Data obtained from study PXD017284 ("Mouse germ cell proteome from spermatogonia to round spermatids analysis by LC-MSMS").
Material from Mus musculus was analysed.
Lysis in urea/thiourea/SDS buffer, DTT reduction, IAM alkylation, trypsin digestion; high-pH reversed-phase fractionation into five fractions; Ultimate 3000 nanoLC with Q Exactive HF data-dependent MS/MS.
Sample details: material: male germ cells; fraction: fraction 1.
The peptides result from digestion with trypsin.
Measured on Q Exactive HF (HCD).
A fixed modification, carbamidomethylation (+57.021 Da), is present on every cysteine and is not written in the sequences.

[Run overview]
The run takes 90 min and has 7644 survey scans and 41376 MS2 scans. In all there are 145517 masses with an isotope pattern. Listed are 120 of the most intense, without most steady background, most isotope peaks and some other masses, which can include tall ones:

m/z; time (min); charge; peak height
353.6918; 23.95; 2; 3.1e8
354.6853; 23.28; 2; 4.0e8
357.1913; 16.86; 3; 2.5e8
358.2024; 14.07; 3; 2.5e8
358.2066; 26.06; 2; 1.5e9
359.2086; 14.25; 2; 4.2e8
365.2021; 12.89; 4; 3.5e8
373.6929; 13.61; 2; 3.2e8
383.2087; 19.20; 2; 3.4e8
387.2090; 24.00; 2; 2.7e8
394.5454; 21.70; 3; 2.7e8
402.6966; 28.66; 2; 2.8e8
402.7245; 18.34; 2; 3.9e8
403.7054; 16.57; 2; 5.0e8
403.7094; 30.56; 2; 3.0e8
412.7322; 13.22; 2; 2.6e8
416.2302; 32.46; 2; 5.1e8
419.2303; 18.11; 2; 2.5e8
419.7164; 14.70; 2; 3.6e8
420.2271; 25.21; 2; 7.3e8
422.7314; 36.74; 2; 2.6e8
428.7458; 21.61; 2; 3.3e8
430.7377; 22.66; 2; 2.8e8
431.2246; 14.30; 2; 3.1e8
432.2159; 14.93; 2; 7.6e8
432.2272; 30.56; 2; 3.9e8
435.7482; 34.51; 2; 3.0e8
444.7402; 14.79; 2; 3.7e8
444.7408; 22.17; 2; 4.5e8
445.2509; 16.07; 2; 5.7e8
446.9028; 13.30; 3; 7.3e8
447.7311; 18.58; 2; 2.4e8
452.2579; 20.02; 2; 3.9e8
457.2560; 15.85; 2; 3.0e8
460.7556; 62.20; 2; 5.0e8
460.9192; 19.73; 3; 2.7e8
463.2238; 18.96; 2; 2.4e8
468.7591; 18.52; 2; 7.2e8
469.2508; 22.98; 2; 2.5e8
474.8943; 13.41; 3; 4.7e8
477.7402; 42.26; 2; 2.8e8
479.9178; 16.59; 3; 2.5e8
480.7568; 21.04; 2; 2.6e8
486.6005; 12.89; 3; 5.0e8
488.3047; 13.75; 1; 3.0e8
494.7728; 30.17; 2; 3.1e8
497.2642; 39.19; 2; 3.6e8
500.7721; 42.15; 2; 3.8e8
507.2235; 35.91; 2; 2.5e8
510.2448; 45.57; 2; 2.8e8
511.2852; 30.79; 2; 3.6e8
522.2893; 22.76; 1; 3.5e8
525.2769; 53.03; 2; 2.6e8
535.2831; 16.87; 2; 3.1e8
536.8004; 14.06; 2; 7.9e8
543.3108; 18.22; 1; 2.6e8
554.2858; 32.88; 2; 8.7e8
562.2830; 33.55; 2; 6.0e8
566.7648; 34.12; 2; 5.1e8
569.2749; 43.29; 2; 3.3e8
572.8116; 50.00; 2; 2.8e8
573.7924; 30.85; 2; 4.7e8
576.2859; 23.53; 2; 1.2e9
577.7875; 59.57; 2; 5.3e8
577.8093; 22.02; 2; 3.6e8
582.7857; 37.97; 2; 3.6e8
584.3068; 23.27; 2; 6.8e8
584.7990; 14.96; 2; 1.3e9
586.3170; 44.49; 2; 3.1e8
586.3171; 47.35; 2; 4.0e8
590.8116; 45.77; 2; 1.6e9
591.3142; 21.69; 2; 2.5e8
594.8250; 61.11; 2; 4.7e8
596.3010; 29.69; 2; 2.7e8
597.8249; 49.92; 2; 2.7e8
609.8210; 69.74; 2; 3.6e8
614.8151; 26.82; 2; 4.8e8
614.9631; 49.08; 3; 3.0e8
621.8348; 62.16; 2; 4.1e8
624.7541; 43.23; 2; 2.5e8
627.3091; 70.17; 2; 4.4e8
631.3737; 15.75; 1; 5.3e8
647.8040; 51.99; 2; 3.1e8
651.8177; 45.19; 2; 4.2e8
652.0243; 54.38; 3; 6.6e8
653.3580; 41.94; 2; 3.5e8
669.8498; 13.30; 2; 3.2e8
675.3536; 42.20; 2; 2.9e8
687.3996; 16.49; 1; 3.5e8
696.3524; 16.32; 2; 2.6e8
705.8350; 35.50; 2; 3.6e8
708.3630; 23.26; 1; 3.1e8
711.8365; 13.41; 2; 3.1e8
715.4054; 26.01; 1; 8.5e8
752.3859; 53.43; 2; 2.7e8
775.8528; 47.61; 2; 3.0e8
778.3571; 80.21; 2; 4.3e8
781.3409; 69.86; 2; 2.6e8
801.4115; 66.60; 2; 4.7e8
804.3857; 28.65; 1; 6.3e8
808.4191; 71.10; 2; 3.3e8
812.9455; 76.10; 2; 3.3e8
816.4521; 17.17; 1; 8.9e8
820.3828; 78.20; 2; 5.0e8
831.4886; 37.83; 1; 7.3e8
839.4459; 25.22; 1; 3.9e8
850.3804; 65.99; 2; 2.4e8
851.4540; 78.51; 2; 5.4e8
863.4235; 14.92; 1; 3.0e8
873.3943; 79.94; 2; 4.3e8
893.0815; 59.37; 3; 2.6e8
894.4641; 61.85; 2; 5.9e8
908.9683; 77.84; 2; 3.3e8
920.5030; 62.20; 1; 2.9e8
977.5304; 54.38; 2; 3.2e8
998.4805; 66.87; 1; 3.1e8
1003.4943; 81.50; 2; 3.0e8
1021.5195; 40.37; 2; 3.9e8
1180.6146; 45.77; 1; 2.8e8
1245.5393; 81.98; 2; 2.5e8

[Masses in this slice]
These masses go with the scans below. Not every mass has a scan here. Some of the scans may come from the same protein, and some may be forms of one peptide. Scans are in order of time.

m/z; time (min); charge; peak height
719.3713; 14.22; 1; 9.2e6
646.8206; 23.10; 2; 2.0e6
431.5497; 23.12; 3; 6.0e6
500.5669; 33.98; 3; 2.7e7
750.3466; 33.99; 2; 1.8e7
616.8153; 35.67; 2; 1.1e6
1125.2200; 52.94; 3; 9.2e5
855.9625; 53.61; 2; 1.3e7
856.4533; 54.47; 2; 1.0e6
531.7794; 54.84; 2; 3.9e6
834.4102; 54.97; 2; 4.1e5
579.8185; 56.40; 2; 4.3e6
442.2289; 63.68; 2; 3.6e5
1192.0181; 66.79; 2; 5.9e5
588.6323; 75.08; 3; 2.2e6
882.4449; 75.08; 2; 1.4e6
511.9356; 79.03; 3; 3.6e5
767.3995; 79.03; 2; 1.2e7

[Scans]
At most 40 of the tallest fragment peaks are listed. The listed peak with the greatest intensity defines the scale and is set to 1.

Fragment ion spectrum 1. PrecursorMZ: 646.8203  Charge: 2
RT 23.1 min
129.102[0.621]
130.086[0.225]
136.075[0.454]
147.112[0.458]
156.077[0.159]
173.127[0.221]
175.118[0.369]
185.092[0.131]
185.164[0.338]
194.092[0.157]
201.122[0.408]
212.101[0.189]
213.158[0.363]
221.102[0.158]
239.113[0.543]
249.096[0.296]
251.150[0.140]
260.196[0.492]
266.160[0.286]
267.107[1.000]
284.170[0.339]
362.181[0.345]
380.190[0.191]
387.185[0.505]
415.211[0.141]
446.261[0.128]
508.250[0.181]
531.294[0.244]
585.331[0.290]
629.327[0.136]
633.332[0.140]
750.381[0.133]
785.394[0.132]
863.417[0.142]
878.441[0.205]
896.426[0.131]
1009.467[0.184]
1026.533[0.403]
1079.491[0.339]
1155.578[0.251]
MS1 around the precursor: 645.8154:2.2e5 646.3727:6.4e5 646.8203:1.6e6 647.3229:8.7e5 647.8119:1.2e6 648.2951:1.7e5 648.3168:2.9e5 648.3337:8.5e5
Putative IDs:
1) HELQLEQMHK (prob. 0.99)
Source protein: Serine/threonine-protein kinase 10 (Stk10, O55098)
Marked peaks:
mz,ion
129.102,y1-18
130.086,y1-17
147.112,y1
239.113,a2
249.096,b2-18
266.160,y2-18
267.107,b2
284.170,y2
362.181,b3-18
380.190,b3
415.211,y3
508.250,b4
750.381,b6
785.394,y6
878.441,b7
896.426,y7-17
1009.467,b8
1026.533,y8
1155.578,y9

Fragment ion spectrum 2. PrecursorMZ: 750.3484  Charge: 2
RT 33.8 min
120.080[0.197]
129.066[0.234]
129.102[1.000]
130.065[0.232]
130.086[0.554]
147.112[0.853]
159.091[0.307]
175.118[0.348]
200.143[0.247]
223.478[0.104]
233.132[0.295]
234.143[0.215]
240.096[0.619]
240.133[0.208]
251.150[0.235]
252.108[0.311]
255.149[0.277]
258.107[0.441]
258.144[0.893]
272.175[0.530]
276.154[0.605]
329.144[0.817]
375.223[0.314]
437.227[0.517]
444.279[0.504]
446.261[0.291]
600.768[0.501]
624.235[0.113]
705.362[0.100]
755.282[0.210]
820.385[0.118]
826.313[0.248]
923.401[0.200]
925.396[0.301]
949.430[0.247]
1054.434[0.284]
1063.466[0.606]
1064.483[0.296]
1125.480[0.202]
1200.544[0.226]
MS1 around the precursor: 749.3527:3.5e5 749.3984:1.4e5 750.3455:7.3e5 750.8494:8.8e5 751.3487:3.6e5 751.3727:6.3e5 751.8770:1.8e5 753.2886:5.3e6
Putative IDs:
1) WLHNEDQMAVEK (prob. 0.99)
Source protein: Transaldolase (Taldo1, Q93092)
Marked peaks:
mz,ion
129.102,y1-18
130.086,y1-17
147.112,y1
159.091,imm(W)
251.150,int. LH
252.108,int. HN
258.144,y2-18
272.175,a2
276.154,y2
375.223,y3
437.227,b3
446.261,y4
600.768,y10^2
705.362,y6
820.385,y7
923.401,b7
949.430,y8
1054.434,b8
1063.466,y9
1125.480,b9
1200.544,y10

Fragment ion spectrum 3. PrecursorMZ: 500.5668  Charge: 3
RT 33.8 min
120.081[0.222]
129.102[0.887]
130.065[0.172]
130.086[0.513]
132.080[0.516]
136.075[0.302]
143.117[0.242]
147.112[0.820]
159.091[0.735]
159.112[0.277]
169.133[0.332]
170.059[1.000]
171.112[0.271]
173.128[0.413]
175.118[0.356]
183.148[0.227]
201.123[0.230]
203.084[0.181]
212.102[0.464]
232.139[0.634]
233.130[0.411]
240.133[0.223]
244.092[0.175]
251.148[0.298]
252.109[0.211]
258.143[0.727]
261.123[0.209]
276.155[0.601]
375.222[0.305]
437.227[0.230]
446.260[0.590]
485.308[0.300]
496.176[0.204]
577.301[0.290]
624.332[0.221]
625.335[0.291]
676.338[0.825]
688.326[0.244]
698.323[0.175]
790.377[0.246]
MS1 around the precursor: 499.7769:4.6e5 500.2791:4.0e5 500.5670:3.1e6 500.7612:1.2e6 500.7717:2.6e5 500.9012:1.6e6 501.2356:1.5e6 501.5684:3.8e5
Same neutral mass as scan 2, in a different charge state and at about the same time. Recurring here: scan 2's b3, y1, y2, y3 and y4.
Putative IDs:
1) WLHNEDQMAVEK (prob. 0.99)
Source protein: Transaldolase (Taldo1, Q93092)
Marked peaks:
mz,ion
129.102,y1-18
130.086,y1-17
147.112,y1
159.091,imm(W)
258.143,y2-18
276.155,y2
375.222,y3
437.227,b3
446.260,y4
496.176,int. HNED
577.301,y5
688.326,y6-17

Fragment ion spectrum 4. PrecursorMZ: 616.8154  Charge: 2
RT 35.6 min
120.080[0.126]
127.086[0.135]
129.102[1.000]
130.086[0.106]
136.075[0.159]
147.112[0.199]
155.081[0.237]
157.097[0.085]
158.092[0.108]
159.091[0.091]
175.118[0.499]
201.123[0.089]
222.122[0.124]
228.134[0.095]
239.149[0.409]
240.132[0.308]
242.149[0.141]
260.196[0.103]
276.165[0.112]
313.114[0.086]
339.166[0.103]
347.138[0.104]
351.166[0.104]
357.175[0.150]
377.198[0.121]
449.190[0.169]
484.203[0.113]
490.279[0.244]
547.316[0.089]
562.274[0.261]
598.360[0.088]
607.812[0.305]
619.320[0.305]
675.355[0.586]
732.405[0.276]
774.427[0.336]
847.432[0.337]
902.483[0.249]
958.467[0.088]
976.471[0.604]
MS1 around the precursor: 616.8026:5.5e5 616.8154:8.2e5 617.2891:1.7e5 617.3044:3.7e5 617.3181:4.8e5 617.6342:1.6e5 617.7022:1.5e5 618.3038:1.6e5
Putative IDs:
1) QKEDLELAMR (prob. 0.99)
Source protein: Serine/threonine-protein kinase 10 (Stk10, O55098)
Marked peaks:
mz,ion
158.092,y1-17
175.118,y1
239.149,b2-18
240.132,b2-17
377.198,y3
484.203,b4-17
490.279,y4
607.812,precursor-18^2
619.320,y5
732.405,y6
847.432,y7
958.467,y8-18
976.471,y8

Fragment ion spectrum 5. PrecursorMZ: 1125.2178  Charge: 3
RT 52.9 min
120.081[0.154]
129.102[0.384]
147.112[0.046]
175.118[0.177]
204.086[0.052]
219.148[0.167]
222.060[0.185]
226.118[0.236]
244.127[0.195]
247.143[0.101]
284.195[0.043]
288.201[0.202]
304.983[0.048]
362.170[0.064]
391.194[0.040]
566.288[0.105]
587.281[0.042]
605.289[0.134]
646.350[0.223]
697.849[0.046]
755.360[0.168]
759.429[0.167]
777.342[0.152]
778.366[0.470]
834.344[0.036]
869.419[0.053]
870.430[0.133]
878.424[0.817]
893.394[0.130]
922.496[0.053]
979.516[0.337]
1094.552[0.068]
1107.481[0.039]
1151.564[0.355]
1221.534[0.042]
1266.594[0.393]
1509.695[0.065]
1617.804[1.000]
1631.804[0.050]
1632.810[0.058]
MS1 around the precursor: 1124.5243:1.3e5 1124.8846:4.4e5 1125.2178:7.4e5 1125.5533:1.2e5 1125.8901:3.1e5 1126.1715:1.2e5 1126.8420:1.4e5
Putative IDs: unidentified

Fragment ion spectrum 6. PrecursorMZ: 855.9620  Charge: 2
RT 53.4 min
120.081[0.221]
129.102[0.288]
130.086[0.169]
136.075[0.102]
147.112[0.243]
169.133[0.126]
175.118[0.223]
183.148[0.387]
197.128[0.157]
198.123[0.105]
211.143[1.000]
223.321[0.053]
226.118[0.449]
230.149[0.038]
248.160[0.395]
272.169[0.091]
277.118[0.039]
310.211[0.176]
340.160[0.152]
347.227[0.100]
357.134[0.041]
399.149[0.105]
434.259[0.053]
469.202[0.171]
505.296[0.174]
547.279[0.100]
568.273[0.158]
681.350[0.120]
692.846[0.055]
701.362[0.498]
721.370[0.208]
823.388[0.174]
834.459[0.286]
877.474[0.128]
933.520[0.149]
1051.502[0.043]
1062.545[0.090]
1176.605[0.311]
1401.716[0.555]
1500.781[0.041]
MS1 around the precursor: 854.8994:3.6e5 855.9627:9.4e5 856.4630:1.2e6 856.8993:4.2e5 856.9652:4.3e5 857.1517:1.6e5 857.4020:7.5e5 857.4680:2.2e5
Putative IDs:
1) LPVPQNEVITDASVTK (prob. 0.99)
Source protein: Echinoderm microtubule-associated protein-like 4 (Eml4, Q3UMY5)
Marked peaks:
mz,ion
129.102,y1-18
130.086,y1-17
147.112,y1
169.133,int. PV-28
183.148,a2
197.128,int. PV
198.123,int. PQ-28
211.143,b2
226.118,int. PQ
230.149,y2-18
248.160,y2
310.211,b3
340.160,int. PQN
347.227,y3
434.259,y4
469.202,int. PQNE
505.296,y5
568.273,int. PQNEV
681.350,int. PQNEVI
692.846,y13-17^2
701.362,y13^2
721.370,y7
834.459,y8
877.474,b8
933.520,y9
1176.605,y11
1401.716,y13
1500.781,y14

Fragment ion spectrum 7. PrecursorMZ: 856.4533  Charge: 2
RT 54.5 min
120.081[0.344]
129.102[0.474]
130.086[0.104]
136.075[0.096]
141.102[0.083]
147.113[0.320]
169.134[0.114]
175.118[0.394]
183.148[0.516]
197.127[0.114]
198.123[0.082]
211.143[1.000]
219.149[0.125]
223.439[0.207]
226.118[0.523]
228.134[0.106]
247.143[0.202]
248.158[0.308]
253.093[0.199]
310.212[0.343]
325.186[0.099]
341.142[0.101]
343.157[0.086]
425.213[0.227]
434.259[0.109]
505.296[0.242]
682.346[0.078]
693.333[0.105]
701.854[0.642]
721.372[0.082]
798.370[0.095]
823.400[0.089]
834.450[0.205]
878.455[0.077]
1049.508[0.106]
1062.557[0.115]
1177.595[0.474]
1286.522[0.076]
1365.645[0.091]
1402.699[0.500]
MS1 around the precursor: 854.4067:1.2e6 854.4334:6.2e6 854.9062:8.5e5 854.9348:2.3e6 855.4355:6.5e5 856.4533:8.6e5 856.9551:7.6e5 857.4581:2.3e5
Compared with scan 6, the neutral mass is about 0.98 Da heavier. Recurring here: that scan's b2, b3, y1, y2, y4, y5, y7 and y8. Shifted by that mass, divided by the ion's charge: that scan's b8 to 878.455, y11 to 1177.595, y13 to 1402.699, y13^2 to 701.854.
Putative IDs:
1) LPVPQN[Deamidated]EVITDASVTK (prob. 0.99)
Source protein: Echinoderm microtubule-associated protein-like 4 (Eml4, Q3UMY5)
Marked peaks:
mz,ion
129.102,y1-18
130.086,y1-17
147.113,y1
169.134,int. PV-28
183.148,a2
197.127,int. PV
198.123,int. PQ-28
211.143,b2
226.118,int. PQ
248.158,y2
310.212,b3
325.186,int. VPQ
341.142,int. PQN[Deamidated]
434.259,y4
505.296,y5
693.333,y13-17^2
701.854,y13^2
721.372,y7
834.450,y8
878.455,b8
1062.557,y10
1177.595,y11
1402.699,y13

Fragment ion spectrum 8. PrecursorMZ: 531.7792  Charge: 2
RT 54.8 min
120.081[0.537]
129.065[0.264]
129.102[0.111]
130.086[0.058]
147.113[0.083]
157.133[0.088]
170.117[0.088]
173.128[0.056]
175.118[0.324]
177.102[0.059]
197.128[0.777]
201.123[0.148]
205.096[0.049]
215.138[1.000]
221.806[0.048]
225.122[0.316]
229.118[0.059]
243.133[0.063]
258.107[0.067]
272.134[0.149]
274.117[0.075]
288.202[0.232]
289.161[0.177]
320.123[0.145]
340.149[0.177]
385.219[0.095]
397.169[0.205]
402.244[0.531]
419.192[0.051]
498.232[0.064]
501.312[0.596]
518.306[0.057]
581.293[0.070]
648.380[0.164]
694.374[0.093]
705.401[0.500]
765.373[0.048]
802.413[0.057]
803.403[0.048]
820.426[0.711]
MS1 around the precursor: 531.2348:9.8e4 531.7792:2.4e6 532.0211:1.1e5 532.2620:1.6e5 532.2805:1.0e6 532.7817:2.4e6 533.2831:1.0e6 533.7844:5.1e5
Putative IDs:
1) EIDGFVLNR (prob. 0.99)
Source protein: Lambda-crystallin homolog (Cryl1, Q99KP3)
Marked peaks:
mz,ion
120.081,imm(F)
175.118,y1
177.102,int. GF-28
201.123,int. ID-28
205.096,int. GF
215.138,a2
225.122,b2-18
229.118,int. ID
243.133,b2
272.134,y2-17
289.161,y2
320.123,int. DGF
340.149,b3-18
385.219,y3-17
397.169,b4-18
402.244,y3
419.192,int. DGFV
501.312,y4
648.380,y5
705.401,y6
802.413,y7-18
803.403,y7-17
820.426,y7

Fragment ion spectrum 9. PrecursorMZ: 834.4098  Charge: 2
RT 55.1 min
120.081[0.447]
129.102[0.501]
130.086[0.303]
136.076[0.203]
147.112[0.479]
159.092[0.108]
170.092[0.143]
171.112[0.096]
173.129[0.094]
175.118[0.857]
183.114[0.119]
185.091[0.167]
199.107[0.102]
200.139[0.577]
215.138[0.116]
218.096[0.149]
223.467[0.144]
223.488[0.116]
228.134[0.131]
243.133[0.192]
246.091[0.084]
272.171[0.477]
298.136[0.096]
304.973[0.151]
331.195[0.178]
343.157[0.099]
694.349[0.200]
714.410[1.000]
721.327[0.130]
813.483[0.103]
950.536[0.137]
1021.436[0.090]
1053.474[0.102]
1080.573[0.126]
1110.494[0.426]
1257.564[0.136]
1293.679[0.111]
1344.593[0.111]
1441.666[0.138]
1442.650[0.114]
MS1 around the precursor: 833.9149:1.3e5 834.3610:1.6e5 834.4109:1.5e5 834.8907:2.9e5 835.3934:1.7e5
Putative IDs: no reliable match

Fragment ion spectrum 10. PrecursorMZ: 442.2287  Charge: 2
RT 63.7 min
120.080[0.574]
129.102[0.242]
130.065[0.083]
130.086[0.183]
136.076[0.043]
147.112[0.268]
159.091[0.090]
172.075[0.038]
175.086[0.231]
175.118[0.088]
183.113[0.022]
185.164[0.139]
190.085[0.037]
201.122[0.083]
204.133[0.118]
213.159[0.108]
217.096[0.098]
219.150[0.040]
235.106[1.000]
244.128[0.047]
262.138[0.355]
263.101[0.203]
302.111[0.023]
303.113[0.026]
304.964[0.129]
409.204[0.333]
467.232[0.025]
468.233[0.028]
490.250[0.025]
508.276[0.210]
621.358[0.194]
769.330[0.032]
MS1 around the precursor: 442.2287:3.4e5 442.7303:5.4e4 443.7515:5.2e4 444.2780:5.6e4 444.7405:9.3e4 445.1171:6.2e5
Putative IDs:
1) DFIVFDK (prob. 0.90)
Source protein: Centrosomal protein of 70 kDa (Cep70, Q6IQY5)
Marked peaks:
mz,ion
120.080,imm(F)
129.102,y1-18
130.086,y1-17
147.112,y1
185.164,int. IV-28
213.159,int. IV
235.106,a2
244.128,y2-18
262.138,y2
263.101,b2
409.204,y3
508.276,y4
621.358,y5

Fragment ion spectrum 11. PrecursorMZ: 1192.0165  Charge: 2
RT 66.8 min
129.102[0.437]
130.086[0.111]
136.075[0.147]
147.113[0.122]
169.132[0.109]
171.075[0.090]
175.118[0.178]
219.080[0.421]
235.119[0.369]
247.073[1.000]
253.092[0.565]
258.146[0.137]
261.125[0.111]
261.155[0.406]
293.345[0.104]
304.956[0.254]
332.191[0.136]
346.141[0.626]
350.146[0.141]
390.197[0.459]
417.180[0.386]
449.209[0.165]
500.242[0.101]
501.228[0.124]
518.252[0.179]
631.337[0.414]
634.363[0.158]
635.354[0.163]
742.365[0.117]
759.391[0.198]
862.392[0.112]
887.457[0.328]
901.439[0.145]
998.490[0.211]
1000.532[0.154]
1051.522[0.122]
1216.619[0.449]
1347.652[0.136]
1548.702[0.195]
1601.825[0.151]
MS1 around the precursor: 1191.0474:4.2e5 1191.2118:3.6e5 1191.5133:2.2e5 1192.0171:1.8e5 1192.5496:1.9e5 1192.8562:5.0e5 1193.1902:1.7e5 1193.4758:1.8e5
Putative IDs:
1) DMVAQCESNMSELQQLQNEK with an M+1 precursor (prob. 0.99)
Source protein: Serine/threonine-protein kinase 10 (Stk10, O55098)
Marked peaks:
mz,ion
129.102,y1-18
130.086,y1-17
147.113,y1
219.080,a2
247.073,b2
258.146,y2-18
346.141,b3
390.197,y3
417.180,b4
500.242,y4-18
501.228,y4-17
518.252,y4
631.337,y5
742.365,y6-17
759.391,y6
887.457,y7
1000.532,y8
1216.619,y10
1347.652,y11
1548.702,y13

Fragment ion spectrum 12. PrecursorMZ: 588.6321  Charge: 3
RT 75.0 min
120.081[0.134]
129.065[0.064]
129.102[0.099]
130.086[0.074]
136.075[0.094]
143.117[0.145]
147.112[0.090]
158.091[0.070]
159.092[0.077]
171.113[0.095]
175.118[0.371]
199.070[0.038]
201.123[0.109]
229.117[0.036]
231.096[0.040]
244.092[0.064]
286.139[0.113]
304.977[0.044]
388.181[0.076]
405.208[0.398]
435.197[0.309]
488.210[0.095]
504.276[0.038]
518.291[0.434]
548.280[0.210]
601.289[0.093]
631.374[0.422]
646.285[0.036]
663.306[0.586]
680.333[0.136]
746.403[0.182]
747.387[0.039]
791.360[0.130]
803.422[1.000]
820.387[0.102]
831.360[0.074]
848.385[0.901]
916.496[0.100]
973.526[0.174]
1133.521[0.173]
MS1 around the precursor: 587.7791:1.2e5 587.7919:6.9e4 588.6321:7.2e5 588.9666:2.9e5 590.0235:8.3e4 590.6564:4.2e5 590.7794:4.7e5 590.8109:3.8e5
Putative IDs:
1) RYDLDQGLGDLLTER (prob. 0.99)
Source protein: E3 ubiquitin-protein ligase BRE1A (Rnf20, Q5DTM8)
Marked peaks:
mz,ion
136.075,imm(Y)
143.117,int. GL-28
158.091,y1-17
171.113,int. GL
175.118,y1
201.123,int. DL-28
229.117,int. DL
231.096,int. TE
244.092,int. DQ
286.139,int. LGD
388.181,y3-17
405.208,y3
435.197,b3
518.291,y4
548.280,b4
631.374,y5
646.285,b5-17
663.306,b5
746.403,y6
791.360,b6
803.422,y7
820.387,a7
831.360,b7-17
848.385,b7
973.526,y9
1133.521,b10

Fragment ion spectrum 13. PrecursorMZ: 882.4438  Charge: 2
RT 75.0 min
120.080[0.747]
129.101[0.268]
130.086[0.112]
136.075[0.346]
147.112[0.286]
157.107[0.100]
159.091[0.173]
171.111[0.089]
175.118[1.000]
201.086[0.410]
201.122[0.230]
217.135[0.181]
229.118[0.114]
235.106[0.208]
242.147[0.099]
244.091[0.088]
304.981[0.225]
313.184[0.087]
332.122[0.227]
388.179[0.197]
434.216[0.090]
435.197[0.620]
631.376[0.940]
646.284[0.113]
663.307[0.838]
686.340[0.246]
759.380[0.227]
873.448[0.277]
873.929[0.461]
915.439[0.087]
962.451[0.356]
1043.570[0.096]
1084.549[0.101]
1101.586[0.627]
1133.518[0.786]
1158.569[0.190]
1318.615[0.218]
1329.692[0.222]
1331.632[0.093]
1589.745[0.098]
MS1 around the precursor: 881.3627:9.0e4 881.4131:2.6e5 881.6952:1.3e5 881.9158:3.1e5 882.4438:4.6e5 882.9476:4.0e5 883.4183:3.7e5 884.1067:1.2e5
Same neutral mass as scan 12, at another charge and at about the same time. Shared peaks include scan 12's b3, b5, b10, y1 and y5.
Putative IDs:
1) RYDLDQGLGDLLTER (prob. 0.90)
Source protein: E3 ubiquitin-protein ligase BRE1A (Rnf20, Q5DTM8)
Marked peaks:
mz,ion
136.075,imm(Y)
157.107,y1-18
171.111,int. GL
175.118,y1
201.122,int. DL-28
229.118,int. DL
244.091,int. DQ
388.179,y3-17
435.197,b3
631.376,y5
646.284,b5-17
663.307,b5
873.448,precursor-18^2
873.929,precursor-17^2
1101.586,y10
1133.518,b10
1329.692,y12

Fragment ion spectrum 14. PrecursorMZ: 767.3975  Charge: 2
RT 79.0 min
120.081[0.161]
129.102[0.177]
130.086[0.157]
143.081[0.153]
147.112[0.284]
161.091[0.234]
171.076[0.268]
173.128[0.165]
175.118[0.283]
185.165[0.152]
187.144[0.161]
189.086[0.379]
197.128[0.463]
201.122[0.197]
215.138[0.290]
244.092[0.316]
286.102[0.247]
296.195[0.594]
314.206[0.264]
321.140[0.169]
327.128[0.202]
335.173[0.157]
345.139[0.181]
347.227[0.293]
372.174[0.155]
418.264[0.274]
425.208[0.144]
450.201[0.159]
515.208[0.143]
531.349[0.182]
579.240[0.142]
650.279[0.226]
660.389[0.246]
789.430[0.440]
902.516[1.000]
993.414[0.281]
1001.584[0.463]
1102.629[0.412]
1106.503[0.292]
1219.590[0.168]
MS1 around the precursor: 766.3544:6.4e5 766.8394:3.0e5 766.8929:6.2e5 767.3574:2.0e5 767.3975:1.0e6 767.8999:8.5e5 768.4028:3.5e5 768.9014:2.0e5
Putative IDs:
1) STDQTVLEELASIK (prob. 0.99)
Source protein: Ran-binding protein 9 (Ranbp9, P69566)
Marked peaks:
mz,ion
129.102,y1-18
130.086,y1-17
147.112,y1
161.091,a2
171.076,b2-18
173.128,int. TV-28
189.086,b2
201.122,int. TV
244.092,int. DQ
286.102,b3-18
296.195,int. TVL-18
314.206,int. TVL
327.128,int. TDQ-18
345.139,int. TDQ
347.227,y3
372.174,int. LEE
418.264,y4
515.208,b5-18
531.349,y5
660.389,y6
789.430,y7
902.516,y8
1001.584,y9
1102.629,y10

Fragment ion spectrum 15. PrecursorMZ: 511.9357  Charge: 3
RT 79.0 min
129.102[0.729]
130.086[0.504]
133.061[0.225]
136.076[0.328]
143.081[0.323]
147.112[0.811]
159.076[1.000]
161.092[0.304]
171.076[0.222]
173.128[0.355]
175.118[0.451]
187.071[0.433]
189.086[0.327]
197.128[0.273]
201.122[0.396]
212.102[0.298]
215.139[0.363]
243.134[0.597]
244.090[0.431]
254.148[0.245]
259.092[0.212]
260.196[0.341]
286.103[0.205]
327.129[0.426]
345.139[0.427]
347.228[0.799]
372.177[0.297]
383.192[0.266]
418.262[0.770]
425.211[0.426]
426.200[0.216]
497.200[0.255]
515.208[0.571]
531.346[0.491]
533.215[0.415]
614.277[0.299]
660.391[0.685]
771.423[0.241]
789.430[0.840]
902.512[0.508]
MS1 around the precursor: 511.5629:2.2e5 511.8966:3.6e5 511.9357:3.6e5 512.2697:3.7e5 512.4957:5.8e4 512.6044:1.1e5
Same neutral mass as scan 14, at another charge and at about the same time. Recurring here: that scan's b2, y1, y3, y4, y5, y6, y7 and y8.
Putative IDs:
1) STDQTVLEELASIK (prob. 0.99)
Source protein: Ran-binding protein 9 (Ranbp9, P69566)
Marked peaks:
mz,ion
129.102,y1-18
130.086,y1-17
147.112,y1
159.076,int. AS
161.092,a2
171.076,b2-18
189.086,b2
201.122,y4-17^2
215.139,int. LE-28
243.134,int. LE
244.090,int. DQ
259.092,int. EE
260.196,y2
286.103,b3-18
327.129,int. TDQ-18
345.139,int. TDQ
347.228,y3
372.177,int. LEE
418.262,y4
515.208,b5-18
531.346,y5
533.215,b5
614.277,b6-18
660.391,y6
771.423,y7-18
789.430,y7
902.512,y8

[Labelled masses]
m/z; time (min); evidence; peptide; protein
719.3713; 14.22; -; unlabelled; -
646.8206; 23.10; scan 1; HELQLEQMHK; Stk10
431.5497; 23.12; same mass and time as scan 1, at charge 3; HELQLEQMHK; Stk10
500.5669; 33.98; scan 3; WLHNEDQMAVEK; Taldo1
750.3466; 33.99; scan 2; WLHNEDQMAVEK; Taldo1
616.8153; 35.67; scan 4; QKEDLELAMR; Stk10
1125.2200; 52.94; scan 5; unlabelled; -
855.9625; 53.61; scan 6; LPVPQNEVITDASVTK; Eml4
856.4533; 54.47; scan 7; LPVPQN[Deamidated]EVITDASVTK; Eml4
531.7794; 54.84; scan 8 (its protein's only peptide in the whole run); EIDGFVLNR; Cryl1 (rests on one peptide)
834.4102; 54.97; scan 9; unlabelled; -
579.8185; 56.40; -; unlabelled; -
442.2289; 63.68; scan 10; DFIVFDK; Cep70
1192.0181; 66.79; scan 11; DMVAQCESNMSELQQLQNEK with an M+1 precursor; Stk10
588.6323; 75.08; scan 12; RYDLDQGLGDLLTER; Rnf20
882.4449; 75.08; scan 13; RYDLDQGLGDLLTER; Rnf20
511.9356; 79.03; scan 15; STDQTVLEELASIK; Ranbp9
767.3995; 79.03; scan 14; STDQTVLEELASIK; Ranbp9

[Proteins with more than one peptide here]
- Scans 1, 4 and 11: 3 peptides of Serine/threonine-protein kinase 10 (Stk10, O55098). These scans cover residues 586-595, 701-710 and 867-886 of its 966 residues.